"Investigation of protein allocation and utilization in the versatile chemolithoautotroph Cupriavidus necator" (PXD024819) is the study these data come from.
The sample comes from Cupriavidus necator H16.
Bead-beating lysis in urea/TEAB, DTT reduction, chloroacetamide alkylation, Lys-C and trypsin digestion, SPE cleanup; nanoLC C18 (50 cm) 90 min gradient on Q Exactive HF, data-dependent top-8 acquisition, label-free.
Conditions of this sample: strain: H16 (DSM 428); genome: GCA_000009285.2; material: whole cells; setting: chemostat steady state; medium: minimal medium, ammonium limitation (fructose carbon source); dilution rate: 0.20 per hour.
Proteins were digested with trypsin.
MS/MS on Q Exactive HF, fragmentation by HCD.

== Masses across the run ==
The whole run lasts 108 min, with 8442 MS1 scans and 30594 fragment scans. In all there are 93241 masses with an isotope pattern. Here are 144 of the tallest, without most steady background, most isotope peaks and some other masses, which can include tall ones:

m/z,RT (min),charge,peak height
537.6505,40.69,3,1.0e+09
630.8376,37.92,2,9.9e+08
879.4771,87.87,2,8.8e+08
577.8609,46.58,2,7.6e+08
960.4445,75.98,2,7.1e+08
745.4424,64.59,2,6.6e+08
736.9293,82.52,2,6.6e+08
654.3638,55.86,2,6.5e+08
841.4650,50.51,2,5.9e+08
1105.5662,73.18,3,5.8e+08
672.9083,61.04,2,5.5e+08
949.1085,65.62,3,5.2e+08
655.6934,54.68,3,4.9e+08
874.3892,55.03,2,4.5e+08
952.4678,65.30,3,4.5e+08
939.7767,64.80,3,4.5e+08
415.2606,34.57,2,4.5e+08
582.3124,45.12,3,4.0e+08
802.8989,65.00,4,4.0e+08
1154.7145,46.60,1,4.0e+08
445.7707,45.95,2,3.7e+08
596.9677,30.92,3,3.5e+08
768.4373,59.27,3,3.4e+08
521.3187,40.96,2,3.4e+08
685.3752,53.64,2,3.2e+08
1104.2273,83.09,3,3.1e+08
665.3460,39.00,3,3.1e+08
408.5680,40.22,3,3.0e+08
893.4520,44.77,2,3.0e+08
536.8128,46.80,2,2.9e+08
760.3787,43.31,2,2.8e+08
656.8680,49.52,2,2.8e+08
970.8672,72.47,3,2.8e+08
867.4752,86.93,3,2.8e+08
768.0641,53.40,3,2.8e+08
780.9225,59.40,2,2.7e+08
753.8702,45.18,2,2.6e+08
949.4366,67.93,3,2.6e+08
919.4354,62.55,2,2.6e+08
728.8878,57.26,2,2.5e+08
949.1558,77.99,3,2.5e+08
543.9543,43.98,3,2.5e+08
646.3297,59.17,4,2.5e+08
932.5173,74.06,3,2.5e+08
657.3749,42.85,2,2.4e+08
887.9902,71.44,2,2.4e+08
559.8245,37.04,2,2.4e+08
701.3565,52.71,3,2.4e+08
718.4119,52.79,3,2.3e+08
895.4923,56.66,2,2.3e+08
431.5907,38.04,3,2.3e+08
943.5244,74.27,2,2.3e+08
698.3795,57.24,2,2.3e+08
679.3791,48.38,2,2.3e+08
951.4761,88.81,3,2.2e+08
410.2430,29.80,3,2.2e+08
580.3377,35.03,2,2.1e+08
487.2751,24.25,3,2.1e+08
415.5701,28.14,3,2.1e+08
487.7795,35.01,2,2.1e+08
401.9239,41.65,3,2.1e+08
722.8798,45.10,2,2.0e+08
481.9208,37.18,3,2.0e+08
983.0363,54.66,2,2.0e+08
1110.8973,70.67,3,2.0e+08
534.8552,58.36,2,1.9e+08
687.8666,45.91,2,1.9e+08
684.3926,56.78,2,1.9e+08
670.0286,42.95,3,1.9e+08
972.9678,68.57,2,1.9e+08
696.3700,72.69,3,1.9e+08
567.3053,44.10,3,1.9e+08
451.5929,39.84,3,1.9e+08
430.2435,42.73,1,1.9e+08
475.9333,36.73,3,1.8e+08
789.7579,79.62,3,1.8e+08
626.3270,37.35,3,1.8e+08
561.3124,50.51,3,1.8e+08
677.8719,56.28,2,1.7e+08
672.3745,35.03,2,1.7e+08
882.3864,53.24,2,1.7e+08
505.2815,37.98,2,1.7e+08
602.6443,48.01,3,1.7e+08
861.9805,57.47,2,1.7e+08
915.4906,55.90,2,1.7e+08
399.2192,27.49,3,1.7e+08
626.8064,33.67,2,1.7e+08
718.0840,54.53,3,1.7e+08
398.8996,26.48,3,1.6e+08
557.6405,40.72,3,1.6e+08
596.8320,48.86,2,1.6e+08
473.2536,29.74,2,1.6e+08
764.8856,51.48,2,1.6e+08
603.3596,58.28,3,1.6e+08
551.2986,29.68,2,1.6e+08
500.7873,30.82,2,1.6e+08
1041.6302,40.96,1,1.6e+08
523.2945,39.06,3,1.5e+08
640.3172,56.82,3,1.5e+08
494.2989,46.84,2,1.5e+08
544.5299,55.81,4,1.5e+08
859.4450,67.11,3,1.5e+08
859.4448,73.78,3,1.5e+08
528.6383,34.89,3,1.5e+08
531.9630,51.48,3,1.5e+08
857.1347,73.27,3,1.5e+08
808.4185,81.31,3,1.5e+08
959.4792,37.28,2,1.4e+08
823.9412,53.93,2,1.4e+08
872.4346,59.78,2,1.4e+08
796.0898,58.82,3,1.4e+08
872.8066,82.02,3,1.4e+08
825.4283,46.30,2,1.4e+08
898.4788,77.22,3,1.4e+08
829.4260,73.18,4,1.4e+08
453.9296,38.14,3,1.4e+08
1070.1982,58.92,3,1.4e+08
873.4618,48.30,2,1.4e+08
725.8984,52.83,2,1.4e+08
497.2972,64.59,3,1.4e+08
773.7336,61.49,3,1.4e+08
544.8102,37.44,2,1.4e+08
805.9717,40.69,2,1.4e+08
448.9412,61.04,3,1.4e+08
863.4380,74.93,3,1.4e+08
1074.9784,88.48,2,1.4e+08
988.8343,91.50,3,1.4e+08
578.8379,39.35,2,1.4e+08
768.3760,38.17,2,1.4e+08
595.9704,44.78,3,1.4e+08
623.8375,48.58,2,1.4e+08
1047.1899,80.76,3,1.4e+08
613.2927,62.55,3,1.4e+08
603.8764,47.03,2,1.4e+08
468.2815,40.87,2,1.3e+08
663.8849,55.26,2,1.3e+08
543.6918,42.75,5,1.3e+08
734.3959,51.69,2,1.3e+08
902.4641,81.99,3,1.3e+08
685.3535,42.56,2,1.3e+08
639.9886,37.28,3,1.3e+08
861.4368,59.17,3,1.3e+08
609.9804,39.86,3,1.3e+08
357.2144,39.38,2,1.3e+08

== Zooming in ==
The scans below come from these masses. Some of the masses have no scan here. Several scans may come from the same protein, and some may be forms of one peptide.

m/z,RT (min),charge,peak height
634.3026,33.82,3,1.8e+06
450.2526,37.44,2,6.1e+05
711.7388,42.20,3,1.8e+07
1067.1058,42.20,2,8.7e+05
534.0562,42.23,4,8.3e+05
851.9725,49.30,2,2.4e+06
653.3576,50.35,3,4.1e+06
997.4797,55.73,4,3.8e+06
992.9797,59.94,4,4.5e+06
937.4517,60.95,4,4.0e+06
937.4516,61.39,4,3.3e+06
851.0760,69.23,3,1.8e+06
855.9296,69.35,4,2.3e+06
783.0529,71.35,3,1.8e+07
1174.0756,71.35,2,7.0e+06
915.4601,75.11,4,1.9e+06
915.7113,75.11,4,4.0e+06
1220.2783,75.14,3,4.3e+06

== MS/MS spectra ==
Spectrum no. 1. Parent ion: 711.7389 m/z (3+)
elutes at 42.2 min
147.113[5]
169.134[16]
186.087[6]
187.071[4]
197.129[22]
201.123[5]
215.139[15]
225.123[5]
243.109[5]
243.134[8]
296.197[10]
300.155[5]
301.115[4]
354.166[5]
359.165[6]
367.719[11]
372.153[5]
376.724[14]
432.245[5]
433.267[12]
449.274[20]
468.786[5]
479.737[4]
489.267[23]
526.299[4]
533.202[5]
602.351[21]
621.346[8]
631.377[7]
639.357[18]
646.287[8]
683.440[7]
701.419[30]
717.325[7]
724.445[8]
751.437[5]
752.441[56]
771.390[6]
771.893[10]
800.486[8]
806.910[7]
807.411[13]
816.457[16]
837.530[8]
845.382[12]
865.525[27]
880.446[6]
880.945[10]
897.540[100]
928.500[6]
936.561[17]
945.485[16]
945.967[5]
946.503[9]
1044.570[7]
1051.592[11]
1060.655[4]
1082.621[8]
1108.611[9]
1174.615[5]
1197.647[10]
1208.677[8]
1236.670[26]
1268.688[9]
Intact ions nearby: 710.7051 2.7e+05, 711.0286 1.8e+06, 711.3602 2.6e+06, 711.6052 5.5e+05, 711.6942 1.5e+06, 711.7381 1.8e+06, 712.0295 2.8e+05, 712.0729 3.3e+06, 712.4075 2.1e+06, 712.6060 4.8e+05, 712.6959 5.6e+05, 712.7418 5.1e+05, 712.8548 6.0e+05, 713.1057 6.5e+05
Peak labels: 147.113 [y1 +K] | 432.245 [y4 +GVE] | 489.267 [y5 +G] | 602.351 [y6 +I] | 701.419 [y7 +V] | 800.486 [y8 +V] | 897.540 [y9 +P] | 449.274 [y9^2] | 1082.621 [y11 +GQ] | 1197.647 [y12 +D] | 1268.688 [y13 +A] | 639.357 [b7] | 752.441 [b8 +L] | 376.724 [b8^2] | 865.525 [b9 +I] | 433.267 [b9^2] | 936.561 [b10 +A] | 468.786 [b10^2] | 1051.592 [b11 +D] | 526.299 [b11^2] | 1108.611 [b12 +G] | 1236.670 [b13 +Q] | 621.346 [b7-H2O] | 367.719 [b8-H2O^2] | 724.445 [a8] | 837.530 [a9] | 1208.677 [a13] | 169.134 [internal PV-CO] | 186.087 [internal GQ] | 187.071 [internal AD] | 197.129 [internal PV] | 215.139 [internal TL] | 296.197 [internal PVV] | 300.155 [internal IAD] | 301.115 [internal DGQ] | 372.153 [internal ADGQ]
Interpretation: GRPVGATLIADGQPVVIGGVEK (prob. 99%)
Protein: Leucine--tRNA ligase (leuS, Q0K707)
Probable second peptide in the scan: M[Oxidation]QEQLAQIEVEGQSGAGLVK/3 at m/z 711.03, with 533.202 [b4] | 631.377 [y7] | 646.287 [b5] | 717.325 [b6] | 816.457 [y9] | 845.382 [b7] | 1044.570 [y11]

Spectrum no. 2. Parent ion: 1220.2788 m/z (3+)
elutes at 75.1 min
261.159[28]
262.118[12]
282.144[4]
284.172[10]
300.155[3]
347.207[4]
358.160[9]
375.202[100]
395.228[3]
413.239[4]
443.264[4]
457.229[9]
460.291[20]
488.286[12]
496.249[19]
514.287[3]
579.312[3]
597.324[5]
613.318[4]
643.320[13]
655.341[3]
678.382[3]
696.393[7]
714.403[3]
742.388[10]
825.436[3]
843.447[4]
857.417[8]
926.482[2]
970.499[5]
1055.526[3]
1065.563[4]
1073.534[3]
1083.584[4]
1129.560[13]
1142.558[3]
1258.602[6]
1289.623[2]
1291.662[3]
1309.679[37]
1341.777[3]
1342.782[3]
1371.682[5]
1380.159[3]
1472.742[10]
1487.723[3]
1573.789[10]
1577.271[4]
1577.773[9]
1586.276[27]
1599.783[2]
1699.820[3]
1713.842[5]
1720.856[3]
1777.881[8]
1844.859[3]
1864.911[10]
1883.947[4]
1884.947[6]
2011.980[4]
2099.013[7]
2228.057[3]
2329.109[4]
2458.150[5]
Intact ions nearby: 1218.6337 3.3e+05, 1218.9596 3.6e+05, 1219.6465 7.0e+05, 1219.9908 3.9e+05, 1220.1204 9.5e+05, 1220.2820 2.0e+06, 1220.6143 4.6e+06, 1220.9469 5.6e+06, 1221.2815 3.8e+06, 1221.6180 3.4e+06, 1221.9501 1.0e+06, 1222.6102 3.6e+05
Peak labels: 284.172 [y2 +HK] | 496.249 [y4 +PD] | 643.320 [y5 +F] | 742.388 [y6 +V] | 857.417 [y7 +D] | 970.499 [y8 +L] | 1083.584 [y9 +L] | 1309.679 [y11 +PE] | 655.341 [y11^2] | 1472.742 [y12 +Y] | 1573.789 [y13 +T] | 1720.856 [y14 +F] | 1777.881 [y15 +G] | 1864.911 [y16 +S] | 2011.980 [y17 +F] | 2099.013 [y18 +S] | 2228.057 [y19 +E] | 2329.109 [y20 +T] | 2458.150 [y21 +E] | 1380.159 [y24^2 +TTV] | 1586.276 [y28^2] | 261.159 [b2 +IF] | 375.202 [b3 +N] | 488.286 [b4 +I] | 1065.563 [y9-H2O] | 1291.662 [y11-H2O] | 1577.271 [y28-H2O^2] | 1577.773 [y28-NH3^2] | 347.207 [a3] | 460.291 [a4] | 262.118 [internal FN] | 282.144 [internal PTT-H2O] | 300.155 [internal PTT] | 413.239 [internal IPTT] | 514.287 [internal PTTIT]
Interpretation: IFNIPTTITTVETESFSGFTYPELLDVFPDHK (prob. 99%)
Protein: Hydrolase (H16_B1944, Q0JZU8)
Probable second peptide in the scan: DIEVVGINDLLEPDYLAYM[Oxidation]LK/2 at m/z 1220.12, with 358.160 [b3] | 457.229 [b4] | 613.318 [b6] | 1129.560 [y9] | 1258.602 [y10] | 1371.682 [y11] | 1713.842 [y14] | 1883.947 [y16]

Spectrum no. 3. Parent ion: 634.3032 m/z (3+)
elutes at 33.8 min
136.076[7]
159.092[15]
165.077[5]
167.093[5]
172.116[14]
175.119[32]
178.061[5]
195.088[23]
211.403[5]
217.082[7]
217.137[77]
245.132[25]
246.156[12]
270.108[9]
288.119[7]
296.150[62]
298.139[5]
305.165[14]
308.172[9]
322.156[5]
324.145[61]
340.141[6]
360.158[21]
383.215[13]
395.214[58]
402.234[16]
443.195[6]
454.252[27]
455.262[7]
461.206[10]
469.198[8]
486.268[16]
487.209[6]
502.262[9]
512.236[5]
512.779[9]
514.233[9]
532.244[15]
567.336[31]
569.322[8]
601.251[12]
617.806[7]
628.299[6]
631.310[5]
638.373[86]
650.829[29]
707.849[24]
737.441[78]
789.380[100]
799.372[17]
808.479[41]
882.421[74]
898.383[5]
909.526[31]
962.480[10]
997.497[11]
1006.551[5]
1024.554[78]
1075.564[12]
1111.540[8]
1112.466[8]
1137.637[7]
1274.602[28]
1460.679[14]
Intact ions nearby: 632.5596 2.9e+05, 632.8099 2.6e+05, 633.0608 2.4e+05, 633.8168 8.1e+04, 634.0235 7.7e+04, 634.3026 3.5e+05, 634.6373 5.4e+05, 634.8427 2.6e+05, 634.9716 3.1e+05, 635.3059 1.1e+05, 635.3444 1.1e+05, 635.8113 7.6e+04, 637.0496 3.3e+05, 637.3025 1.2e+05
Peak labels: 175.119 [y1 +R] | 395.214 [y6^2] | 502.262 [y8^2 +VD] | 650.829 [y11^2 +PAE] | 707.849 [y12^2 +N] | 789.380 [y13^2 +Y] | 882.421 [y14^2 +W] | 324.145 [b2 +HW] | 487.209 [b3 +Y] | 601.251 [b4 +N] | 898.383 [b7 +PAE] | 799.372 [b13^2] | 469.198 [b3-H2O] | 296.150 [a2] | 628.299 [p-H2O^3] | 298.139 [internal PAE] | 486.268 [internal DLRT] | 512.236 [internal PAEVD] | 136.076 [immonium Y] | 159.092 [immonium W]
Interpretation: HWYNPAEVDLRTDER (prob. 99%)
Protein: Leucine--tRNA ligase (leuS, Q0K707)

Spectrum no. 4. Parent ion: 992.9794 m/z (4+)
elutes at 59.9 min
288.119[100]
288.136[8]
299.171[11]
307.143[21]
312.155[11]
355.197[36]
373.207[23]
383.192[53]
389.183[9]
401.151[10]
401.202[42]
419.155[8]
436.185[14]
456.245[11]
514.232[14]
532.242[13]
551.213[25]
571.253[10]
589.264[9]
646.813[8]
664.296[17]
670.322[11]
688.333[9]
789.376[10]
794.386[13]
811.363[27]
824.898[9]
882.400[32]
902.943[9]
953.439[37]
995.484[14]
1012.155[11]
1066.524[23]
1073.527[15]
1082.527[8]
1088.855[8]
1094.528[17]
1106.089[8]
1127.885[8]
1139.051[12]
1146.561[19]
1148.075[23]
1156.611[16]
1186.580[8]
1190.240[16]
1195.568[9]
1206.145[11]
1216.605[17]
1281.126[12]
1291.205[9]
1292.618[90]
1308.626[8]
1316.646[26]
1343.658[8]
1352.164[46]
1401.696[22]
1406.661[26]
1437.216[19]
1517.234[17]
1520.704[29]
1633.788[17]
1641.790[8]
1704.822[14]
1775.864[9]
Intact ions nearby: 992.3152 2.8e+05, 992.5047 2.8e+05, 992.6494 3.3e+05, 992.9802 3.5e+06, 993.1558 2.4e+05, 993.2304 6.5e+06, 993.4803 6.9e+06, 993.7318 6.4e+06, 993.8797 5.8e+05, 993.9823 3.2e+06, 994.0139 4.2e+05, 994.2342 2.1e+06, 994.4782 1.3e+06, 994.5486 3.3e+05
Peak labels: 307.143 [y2 +C[Carbamidomethyl]K] | 436.185 [y3 +E] | 551.213 [y4 +D] | 664.296 [y5 +I] | 811.363 [y6 +F] | 882.400 [y7 +A] | 953.439 [y8 +A] | 1066.524 [y9 +L] | 1195.568 [y10 +E] | 1292.618 [y11 +P] | 646.813 [y11^2] | 1406.661 [y12 +N] | 1520.704 [y13 +N] | 1633.788 [y14 +L] | 1704.822 [y15 +A] | 1775.864 [y16 +A] | 1148.075 [y21^2] | 1216.605 [y22^2 +H] | 1281.126 [y23^2 +E] | 1316.646 [y24^2 +A] | 1352.164 [y25^2 +A] | 1401.696 [y26^2 +V] | 1437.216 [y27^2 +A] | 1517.234 [y28^2 +C[Carbamidomethyl]] | 1094.528 [y30^3 +TF] | 1146.561 [y32^3 +GV] | 1190.240 [y33^3 +M] | 288.119 [b3 +ADT] | 401.202 [b4 +I] | 532.242 [b5 +M] | 589.264 [b6 +G] | 688.333 [b7 +V] | 789.376 [b8 +T] | 419.155 [y3-NH3] | 1343.658 [y25-NH3^2] | 383.192 [b4-H2O] | 514.232 [b5-H2O] | 571.253 [b6-H2O] | 670.322 [b7-H2O] | 373.207 [a4] | 288.136 [internal MGV] | 299.171 [internal ALN] | 389.183 [internal MGVT]
Interpretation: ADTIMGVTFC[Carbamidomethyl]AVAAEHPLATHAALNNPELAAFIDEC[Carbamidomethyl]K (prob. 99%)
Protein: Leucine--tRNA ligase (leuS, Q0K707)

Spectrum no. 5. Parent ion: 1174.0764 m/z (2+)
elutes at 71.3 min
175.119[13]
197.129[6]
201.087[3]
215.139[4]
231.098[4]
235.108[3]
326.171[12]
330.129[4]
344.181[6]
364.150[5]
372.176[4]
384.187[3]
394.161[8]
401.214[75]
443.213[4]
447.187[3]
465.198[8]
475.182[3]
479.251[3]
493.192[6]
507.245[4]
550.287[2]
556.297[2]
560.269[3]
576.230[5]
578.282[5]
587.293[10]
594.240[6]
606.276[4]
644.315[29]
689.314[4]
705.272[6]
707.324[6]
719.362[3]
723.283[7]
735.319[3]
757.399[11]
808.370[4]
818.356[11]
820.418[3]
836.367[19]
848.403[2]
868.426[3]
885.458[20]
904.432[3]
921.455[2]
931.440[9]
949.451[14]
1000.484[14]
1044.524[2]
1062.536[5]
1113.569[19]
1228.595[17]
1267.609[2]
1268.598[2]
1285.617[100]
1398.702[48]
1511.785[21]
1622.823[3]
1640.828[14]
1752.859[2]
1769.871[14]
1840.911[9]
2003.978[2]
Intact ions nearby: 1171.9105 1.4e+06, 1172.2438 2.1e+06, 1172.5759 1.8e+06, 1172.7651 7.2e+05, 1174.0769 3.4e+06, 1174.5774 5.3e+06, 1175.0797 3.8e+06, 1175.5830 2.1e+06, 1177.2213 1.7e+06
Peak labels: 175.119 [y1 +R] | 401.214 [y3 +PE] | 587.293 [y4 +W] | 644.315 [y5 +G] | 757.399 [y6 +L] | 885.458 [y7 +Q] | 1000.484 [y8 +D] | 1113.569 [y9 +L] | 1228.595 [y10 +D] | 1285.617 [y11 +G] | 1398.702 [y12 +L] | 1511.785 [y13 +L] | 1640.828 [y14 +E] | 1769.871 [y15 +E] | 1840.911 [y16 +A] | 2003.978 [y17 +Y] | 215.139 [b2 +IT] | 344.181 [b3 +E] | 507.245 [b4 +Y] | 578.282 [b5 +A] | 707.324 [b6 +E] | 836.367 [b7 +E] | 949.451 [b8 +L] | 1062.536 [b9 +L] | 384.187 [y3-NH3] | 868.426 [y7-NH3] | 1267.609 [y11-H2O] | 1268.598 [y11-NH3] | 1622.823 [y14-H2O] | 197.129 [b2-H2O] | 326.171 [b3-H2O] | 560.269 [b5-H2O] | 689.314 [b6-H2O] | 818.356 [b7-H2O] | 931.440 [b8-H2O] | 1044.524 [b9-H2O] | 479.251 [a4] | 550.287 [a5] | 808.370 [a7] | 921.455 [a8] | 201.087 [internal AE] | 231.098 [internal TE] | 235.108 [internal YA] | 330.129 [internal AEE] | 364.150 [internal EYA] | 372.176 [internal EEL] | 394.161 [internal TEY] | 443.213 [internal AEEL] | 465.198 [internal TEYA] | 493.192 [internal EYAE]
Interpretation: ITEYAEELLGDLDQLGWPER (prob. 99%)
Protein: Leucine--tRNA ligase (leuS, Q0K707)

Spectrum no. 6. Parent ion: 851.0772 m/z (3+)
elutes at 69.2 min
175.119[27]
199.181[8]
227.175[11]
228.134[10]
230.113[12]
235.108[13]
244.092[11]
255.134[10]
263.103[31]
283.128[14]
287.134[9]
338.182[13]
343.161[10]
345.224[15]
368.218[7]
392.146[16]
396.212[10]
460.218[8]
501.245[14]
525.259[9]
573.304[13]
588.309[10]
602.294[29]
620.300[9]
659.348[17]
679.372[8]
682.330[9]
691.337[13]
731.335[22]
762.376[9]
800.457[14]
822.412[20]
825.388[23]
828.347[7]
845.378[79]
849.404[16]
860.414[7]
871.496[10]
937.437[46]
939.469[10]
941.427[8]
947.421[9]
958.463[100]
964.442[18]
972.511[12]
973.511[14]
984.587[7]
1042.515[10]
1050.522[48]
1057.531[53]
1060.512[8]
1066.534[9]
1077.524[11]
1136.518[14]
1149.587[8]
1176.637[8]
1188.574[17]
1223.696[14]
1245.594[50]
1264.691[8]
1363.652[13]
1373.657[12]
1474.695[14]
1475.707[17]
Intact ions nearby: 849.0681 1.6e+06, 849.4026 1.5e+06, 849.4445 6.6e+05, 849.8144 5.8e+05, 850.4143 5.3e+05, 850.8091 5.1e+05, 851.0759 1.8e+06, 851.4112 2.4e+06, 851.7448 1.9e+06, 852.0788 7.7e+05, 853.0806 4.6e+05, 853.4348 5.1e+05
Peak labels: 175.119 [y1 +R] | 338.182 [y2 +Y] | 501.245 [y3 +Y] | 602.294 [y4 +T] | 731.335 [y5 +E] | 845.378 [y6 +N] | 958.463 [y7 +L] | 1057.531 [y8 +V] | 1188.574 [y9 +M] | 1245.594 [y10 +G] | 1373.657 [y11 +Q] | 1474.695 [y12 +T] | 263.103 [b2 +FD] | 392.146 [b3 +E] | 964.442 [b8] | 1077.524 [b9 +L] | 1363.652 [b12 +TQG] | 828.347 [y6-NH3] | 947.421 [b8-NH3] | 235.108 [a2] | 199.181 [internal LL-CO] | 227.175 [internal LL] | 228.134 [internal NL] | 230.113 [internal TQ] | 244.092 [internal NE] | 287.134 [internal TQG] | 460.218 [internal PFTN] | 573.304 [internal PFTNL] | 1475.707 [y12 M+1]
Interpretation: FDEPFTNLLTQGMVLNETYYR (prob. 99%)
Protein: Leucine--tRNA ligase (leuS, Q0K707)

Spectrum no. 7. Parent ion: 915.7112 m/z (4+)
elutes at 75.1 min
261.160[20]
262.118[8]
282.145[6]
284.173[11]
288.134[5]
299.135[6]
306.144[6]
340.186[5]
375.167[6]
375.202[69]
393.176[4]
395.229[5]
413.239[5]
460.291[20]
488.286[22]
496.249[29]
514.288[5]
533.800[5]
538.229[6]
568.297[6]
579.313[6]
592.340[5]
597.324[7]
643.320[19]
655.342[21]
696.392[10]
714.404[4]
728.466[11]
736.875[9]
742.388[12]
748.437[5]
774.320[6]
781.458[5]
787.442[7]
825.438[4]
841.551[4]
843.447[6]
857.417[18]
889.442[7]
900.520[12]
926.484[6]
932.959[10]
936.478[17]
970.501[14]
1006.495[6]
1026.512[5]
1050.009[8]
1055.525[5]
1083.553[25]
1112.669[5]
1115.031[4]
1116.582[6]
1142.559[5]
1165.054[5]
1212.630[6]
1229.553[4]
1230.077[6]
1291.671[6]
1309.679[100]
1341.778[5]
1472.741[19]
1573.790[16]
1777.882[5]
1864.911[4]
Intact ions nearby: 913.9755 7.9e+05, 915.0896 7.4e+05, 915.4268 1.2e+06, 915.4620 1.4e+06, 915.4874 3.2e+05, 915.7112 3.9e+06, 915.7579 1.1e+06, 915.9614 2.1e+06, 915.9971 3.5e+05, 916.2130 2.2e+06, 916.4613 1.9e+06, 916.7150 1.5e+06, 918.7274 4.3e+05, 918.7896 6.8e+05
Peak labels: 284.173 [y2 +HK] | 496.249 [y4 +PD] | 643.320 [y5 +F] | 742.388 [y6 +V] | 857.417 [y7 +D] | 970.501 [y8 +L] | 1212.630 [y10 +EL] | 1309.679 [y11 +P] | 655.342 [y11^2] | 1472.741 [y12 +Y] | 736.875 [y12^2] | 1573.790 [y13 +T] | 1777.882 [y15 +GF] | 889.442 [y15^2] | 1864.911 [y16 +S] | 932.959 [y16^2] | 1006.495 [y17^2 +F] | 1050.009 [y18^2 +S] | 1165.054 [y20^2 +TE] | 261.160 [b2 +IF] | 375.202 [b3 +N] | 488.286 [b4 +I] | 787.442 [b7 +PTT] | 900.520 [b8 +I] | 1291.671 [y11-H2O] | 460.291 [a4] | 262.118 [internal FN] | 288.134 [internal GFT-H2O] | 306.144 [internal GFT] | 340.186 [internal PEL] | 393.176 [internal SGFT] | 413.239 [internal IPTT] | 514.288 [internal PTTIT] | 568.297 [internal PELLD]
Interpretation: IFNIPTTITTVETESFSGFTYPELLDVFPDHK via the M+1 peak (prob. 99%)
Protein: Hydrolase (H16_B1944, Q0JZU8)

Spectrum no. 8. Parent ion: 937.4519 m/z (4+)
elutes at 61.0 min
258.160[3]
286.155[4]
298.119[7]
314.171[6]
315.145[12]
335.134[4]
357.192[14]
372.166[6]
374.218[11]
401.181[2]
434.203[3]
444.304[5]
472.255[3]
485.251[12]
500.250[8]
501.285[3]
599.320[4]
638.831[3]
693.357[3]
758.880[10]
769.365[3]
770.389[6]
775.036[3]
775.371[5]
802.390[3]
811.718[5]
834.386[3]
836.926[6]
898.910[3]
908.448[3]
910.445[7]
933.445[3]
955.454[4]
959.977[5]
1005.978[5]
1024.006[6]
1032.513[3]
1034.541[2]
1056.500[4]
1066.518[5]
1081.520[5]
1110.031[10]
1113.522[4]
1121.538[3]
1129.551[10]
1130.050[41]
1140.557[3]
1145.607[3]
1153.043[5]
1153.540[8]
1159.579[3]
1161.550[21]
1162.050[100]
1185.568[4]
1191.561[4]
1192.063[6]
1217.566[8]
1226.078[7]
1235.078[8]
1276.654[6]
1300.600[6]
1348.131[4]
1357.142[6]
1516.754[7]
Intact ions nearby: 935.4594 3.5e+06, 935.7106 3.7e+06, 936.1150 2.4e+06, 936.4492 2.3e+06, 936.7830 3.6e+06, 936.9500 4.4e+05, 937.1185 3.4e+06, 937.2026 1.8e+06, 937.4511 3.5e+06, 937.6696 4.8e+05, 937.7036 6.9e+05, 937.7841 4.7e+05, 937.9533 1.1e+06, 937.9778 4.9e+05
Peak labels: 1516.754 [y13] | 758.880 [y13^2] | 836.926 [y15^2 +GV] | 910.445 [y16^2 +M[Oxidation]] | 959.977 [y17^2 +V] | 1024.006 [y19^2 +GA] | 1081.520 [y20^2 +D] | 1110.031 [y21^2 +G] | 1191.561 [y22^2 +Y] | 1235.078 [y23^2 +S] | 1300.600 [y24^2 +M] | 1357.142 [y25^2 +L] | 314.171 [b3 +VDV] | 500.250 [b4 +W] | 599.320 [b5 +V] | 770.389 [b7 +GN] | 933.445 [b8 +Y] | 1032.513 [b9 +V] | 1145.607 [b10 +L] | 1226.078 [y23-H2O^2] | 1348.131 [y25-H2O^2] | 472.255 [a4] | 335.134 [internal GNY] | 401.181 [internal DVW] | 434.203 [internal VGNY] | 1192.063 [y22^2 M+1]
Interpretation: VDVWVGNYVLMSYGDGAVM[Oxidation]GVPAHDERDFAFALK via the M+2 peak (prob. 90%)
Protein: Leucine--tRNA ligase (leuS, Q0K707)

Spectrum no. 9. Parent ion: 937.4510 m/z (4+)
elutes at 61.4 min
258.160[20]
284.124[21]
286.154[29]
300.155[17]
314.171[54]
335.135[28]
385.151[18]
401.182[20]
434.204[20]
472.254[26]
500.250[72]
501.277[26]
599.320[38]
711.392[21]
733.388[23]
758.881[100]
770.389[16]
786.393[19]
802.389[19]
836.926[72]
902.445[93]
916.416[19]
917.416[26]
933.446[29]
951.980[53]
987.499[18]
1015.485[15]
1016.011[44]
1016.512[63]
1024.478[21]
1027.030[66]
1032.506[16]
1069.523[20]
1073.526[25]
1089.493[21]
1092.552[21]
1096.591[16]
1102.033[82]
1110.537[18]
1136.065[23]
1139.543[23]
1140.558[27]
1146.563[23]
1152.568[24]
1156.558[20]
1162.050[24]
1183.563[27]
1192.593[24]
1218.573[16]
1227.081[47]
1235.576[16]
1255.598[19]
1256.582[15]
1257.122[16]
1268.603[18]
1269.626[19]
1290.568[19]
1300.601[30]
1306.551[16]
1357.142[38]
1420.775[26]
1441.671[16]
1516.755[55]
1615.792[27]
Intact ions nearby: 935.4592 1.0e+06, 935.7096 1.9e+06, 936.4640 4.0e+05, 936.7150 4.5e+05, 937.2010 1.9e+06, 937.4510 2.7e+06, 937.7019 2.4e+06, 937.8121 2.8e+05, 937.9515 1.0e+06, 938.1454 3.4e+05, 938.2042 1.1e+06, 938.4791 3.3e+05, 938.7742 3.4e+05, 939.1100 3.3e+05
Peak labels: 1516.755 [y13] | 758.881 [y13^2] | 836.926 [y15^2 +GV] | 902.445 [y16^2 +M] | 951.980 [y17^2 +V] | 987.499 [y18^2 +A] | 1016.011 [y19^2 +G] | 1073.526 [y20^2 +D] | 1102.033 [y21^2 +G] | 1183.563 [y22^2 +Y] | 1227.081 [y23^2 +S] | 1300.601 [y24^2 +M[Oxidation]] | 1357.142 [y25^2 +L] | 314.171 [b3 +VDV] | 500.250 [b4 +W] | 599.320 [b5 +V] | 770.389 [b7 +GN] | 933.446 [b8 +Y] | 1032.506 [b9 +V] | 1218.573 [y23-NH3^2] | 1268.603 [y24-CH4SO^2] | 916.416 [b8-NH3] | 1015.485 [b9-NH3] | 472.254 [a4] | 258.160 [internal VW-CO] | 286.154 [internal VW] | 335.135 [internal GNY] | 401.182 [internal DVW] | 434.204 [internal VGNY] | 917.416 [b8-NH3 M+1] | 1016.512 [y19^2 M+1]
Interpretation: VDVWVGNYVLM[Oxidation]SYGDGAVMGVPAHDERDFAFALK via the M+2 peak (prob. 99%)
Protein: Leucine--tRNA ligase (leuS, Q0K707)

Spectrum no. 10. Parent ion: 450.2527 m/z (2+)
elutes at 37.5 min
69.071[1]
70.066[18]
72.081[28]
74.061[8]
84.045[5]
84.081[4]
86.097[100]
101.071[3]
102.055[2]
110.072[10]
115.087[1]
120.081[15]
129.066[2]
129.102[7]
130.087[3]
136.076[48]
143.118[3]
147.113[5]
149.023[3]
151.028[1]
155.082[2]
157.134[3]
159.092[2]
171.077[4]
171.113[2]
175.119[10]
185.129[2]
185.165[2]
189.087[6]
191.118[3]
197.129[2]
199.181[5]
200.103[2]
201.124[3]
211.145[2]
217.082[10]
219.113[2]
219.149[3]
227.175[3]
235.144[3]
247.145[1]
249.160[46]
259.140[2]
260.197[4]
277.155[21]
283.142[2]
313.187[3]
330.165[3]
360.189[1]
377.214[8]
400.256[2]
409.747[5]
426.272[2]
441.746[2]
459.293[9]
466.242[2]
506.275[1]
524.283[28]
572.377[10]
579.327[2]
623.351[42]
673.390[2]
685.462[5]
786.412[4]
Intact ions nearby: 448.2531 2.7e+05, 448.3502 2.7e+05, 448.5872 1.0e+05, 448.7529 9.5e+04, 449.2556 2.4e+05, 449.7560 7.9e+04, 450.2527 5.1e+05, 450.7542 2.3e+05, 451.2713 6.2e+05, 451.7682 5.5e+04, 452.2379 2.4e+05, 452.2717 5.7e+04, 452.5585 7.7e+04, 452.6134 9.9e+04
Peak labels: 175.119 [y1 +R] | 377.214 [y3 +TT] | 524.283 [y4 +F] | 623.351 [y5 +V] | 786.412 [y6 +Y] | 277.155 [b2 +LY] | 360.189 [y3-NH3] | 506.275 [y4-H2O] | 249.160 [a2] | 219.149 [internal VF-CO] | 247.145 [internal VF] | 72.081 [immonium V] | 74.061 [immonium T] | 86.097 [immonium L/I] | 120.081 [immonium F] | 136.076 [immonium Y]
Interpretation: LYVFTTR (prob. 98%)
Protein: Leucine--tRNA ligase (leuS, Q0K707)

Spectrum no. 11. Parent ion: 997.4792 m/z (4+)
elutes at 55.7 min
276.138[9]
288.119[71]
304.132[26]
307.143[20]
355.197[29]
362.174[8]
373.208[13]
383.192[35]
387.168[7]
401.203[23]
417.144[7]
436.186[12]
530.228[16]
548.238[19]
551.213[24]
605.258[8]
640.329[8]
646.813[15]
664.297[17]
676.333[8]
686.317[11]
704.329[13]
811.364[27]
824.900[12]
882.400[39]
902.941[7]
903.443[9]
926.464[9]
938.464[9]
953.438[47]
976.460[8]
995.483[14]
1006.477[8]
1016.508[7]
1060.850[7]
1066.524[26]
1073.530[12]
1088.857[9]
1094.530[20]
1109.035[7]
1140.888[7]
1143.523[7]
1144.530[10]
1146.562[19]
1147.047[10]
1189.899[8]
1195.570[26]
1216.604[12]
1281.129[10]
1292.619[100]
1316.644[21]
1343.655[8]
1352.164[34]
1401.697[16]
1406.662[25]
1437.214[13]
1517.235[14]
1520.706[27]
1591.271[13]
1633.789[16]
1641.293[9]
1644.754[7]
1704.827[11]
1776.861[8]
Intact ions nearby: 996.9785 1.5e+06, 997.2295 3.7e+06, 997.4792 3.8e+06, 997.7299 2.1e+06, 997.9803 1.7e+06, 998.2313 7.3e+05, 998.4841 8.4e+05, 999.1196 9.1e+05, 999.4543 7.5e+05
Peak labels: 307.143 [y2 +C[Carbamidomethyl]K] | 436.186 [y3 +E] | 551.213 [y4 +D] | 664.297 [y5 +I] | 811.364 [y6 +F] | 882.400 [y7 +A] | 953.438 [y8 +A] | 1066.524 [y9 +L] | 1195.570 [y10 +E] | 1292.619 [y11 +P] | 646.813 [y11^2] | 1406.662 [y12 +N] | 1520.706 [y13 +N] | 1633.789 [y14 +L] | 1704.827 [y15 +A] | 1216.604 [y22^2] | 1281.129 [y23^2 +E] | 1316.644 [y24^2 +A] | 1352.164 [y25^2 +A] | 1401.697 [y26^2 +V] | 1437.214 [y27^2 +A] | 1517.235 [y28^2 +C[Carbamidomethyl]] | 1060.850 [y29^3 +F] | 1641.293 [y30^2 +T] | 1094.530 [y30^3] | 1146.562 [y32^3 +GV] | 288.119 [b3 +ADT] | 401.203 [b4 +I] | 548.238 [b5 +M[Oxidation]] | 605.258 [b6 +G] | 704.329 [b7 +V] | 1343.655 [y25-NH3^2] | 383.192 [b4-H2O] | 530.228 [b5-H2O] | 640.329 [b7-CH4SO] | 686.317 [b7-H2O] | 373.208 [a4] | 676.333 [a7] | 304.132 [internal M[Oxidation]GV] | 362.174 [internal TIM[Oxidation]]
Interpretation: ADTIM[Oxidation]GVTFC[Carbamidomethyl]AVAAEHPLATHAALNNPELAAFIDEC[Carbamidomethyl]K via the M+2 peak (prob. 99%)
Protein: Leucine--tRNA ligase (leuS, Q0K707)

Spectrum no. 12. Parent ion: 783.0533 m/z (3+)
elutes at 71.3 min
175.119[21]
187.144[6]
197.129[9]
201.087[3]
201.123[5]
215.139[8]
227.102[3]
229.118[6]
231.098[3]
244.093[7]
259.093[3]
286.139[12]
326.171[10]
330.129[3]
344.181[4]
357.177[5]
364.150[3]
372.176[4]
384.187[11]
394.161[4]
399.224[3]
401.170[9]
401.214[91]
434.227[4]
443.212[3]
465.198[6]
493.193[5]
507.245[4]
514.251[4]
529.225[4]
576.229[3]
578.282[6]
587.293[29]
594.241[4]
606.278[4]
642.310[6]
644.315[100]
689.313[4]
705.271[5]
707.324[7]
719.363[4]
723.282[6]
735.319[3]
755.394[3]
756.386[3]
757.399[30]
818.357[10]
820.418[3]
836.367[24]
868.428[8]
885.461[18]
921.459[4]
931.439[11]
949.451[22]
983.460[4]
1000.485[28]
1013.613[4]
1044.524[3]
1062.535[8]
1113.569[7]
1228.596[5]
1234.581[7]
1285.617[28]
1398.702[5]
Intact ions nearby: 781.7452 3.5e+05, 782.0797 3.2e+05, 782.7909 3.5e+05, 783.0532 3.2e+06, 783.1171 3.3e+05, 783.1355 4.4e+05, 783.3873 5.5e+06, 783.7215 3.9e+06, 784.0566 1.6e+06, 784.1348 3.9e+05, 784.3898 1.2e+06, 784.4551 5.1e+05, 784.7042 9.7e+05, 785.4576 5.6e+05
The same neutral mass as scan 5, at another charge and at about the same time. Shared peaks include scan 5's y5, y6, y7, y8, y9, y10, y11 and y12.
Peak labels: 175.119 [y1 +R] | 401.214 [y3 +PE] | 587.293 [y4 +W] | 644.315 [y5 +G] | 757.399 [y6 +L] | 885.461 [y7 +Q] | 1000.485 [y8 +D] | 1113.569 [y9 +L] | 1228.596 [y10 +D] | 1285.617 [y11 +G] | 1398.702 [y12 +L] | 215.139 [b2 +IT] | 344.181 [b3 +E] | 507.245 [b4 +Y] | 578.282 [b5 +A] | 707.324 [b6 +E] | 836.367 [b7 +E] | 949.451 [b8 +L] | 1062.535 [b9 +L] | 1234.581 [b11 +GD] | 384.187 [y3-NH3] | 868.428 [y7-NH3] | 434.227 [y7-H2O^2] | 983.460 [y8-NH3] | 197.129 [b2-H2O] | 326.171 [b3-H2O] | 689.313 [b6-H2O] | 818.357 [b7-H2O] | 931.439 [b8-H2O] | 1044.524 [b9-H2O] | 187.144 [a2] | 921.459 [a8] | 201.087 [internal AE] | 201.123 [internal DL-CO] | 227.102 [internal PE] | 229.118 [internal DL] | 231.098 [internal TE] | 244.093 [internal DQ] | 259.093 [internal EE] | 286.139 [internal LGD] | 330.129 [internal AEE] | 357.177 [internal LDQ] | 364.150 [internal EYA] | 372.176 [internal EEL] | 394.161 [internal TEY] | 399.224 [internal LLGD] | 443.212 [internal AEEL] | 465.198 [internal TEYA] | 493.193 [internal EYAE]
Interpretation: ITEYAEELLGDLDQLGWPER (prob. 99%)
Protein: Leucine--tRNA ligase (leuS, Q0K707)

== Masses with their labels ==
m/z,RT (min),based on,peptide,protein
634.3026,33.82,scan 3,HWYNPAEVDLRTDER,leuS
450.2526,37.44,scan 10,LYVFTTR,leuS
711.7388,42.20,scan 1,GRPVGATLIADGQPVVIGGVEK,leuS
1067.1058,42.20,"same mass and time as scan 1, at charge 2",GRPVGATLIADGQPVVIGGVEK,leuS
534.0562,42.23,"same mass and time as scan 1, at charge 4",GRPVGATLIADGQPVVIGGVEK,leuS
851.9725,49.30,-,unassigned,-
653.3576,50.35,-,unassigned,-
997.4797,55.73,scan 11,ADTIM[Oxidation]GVTFC[Carbamidomethyl]AVAAEHPLATHAALNNPELAAFIDEC[Carbamidomethyl]K via the M+2 peak,leuS
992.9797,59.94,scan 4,ADTIMGVTFC[Carbamidomethyl]AVAAEHPLATHAALNNPELAAFIDEC[Carbamidomethyl]K,leuS
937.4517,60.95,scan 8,VDVWVGNYVLMSYGDGAVM[Oxidation]GVPAHDERDFAFALK via the M+2 peak,leuS
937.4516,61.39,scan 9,VDVWVGNYVLM[Oxidation]SYGDGAVMGVPAHDERDFAFALK via the M+2 peak,leuS
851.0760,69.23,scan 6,FDEPFTNLLTQGMVLNETYYR,leuS
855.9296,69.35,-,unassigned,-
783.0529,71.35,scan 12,ITEYAEELLGDLDQLGWPER,leuS
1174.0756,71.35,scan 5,ITEYAEELLGDLDQLGWPER,leuS
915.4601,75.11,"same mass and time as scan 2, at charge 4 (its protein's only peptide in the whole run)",IFNIPTTITTVETESFSGFTYPELLDVFPDHK,Hydrolase (Q0JZU8) (rests on one peptide)
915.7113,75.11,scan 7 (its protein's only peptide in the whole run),IFNIPTTITTVETESFSGFTYPELLDVFPDHK via the M+1 peak,Hydrolase (Q0JZU8) (rests on one peptide)
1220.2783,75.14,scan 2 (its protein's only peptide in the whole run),IFNIPTTITTVETESFSGFTYPELLDVFPDHK,Hydrolase (Q0JZU8) (rests on one peptide)

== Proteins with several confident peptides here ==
- Scans 1, 3, 4, 5, 6, 8, 9, 10, 11 and 12: 7 peptides of Leucine--tRNA ligase (leuS, Q0K707). These scans cover residues 671-690, 726-769, 801-834, 1042-1062 and 1070-1106 of its 1343 residues.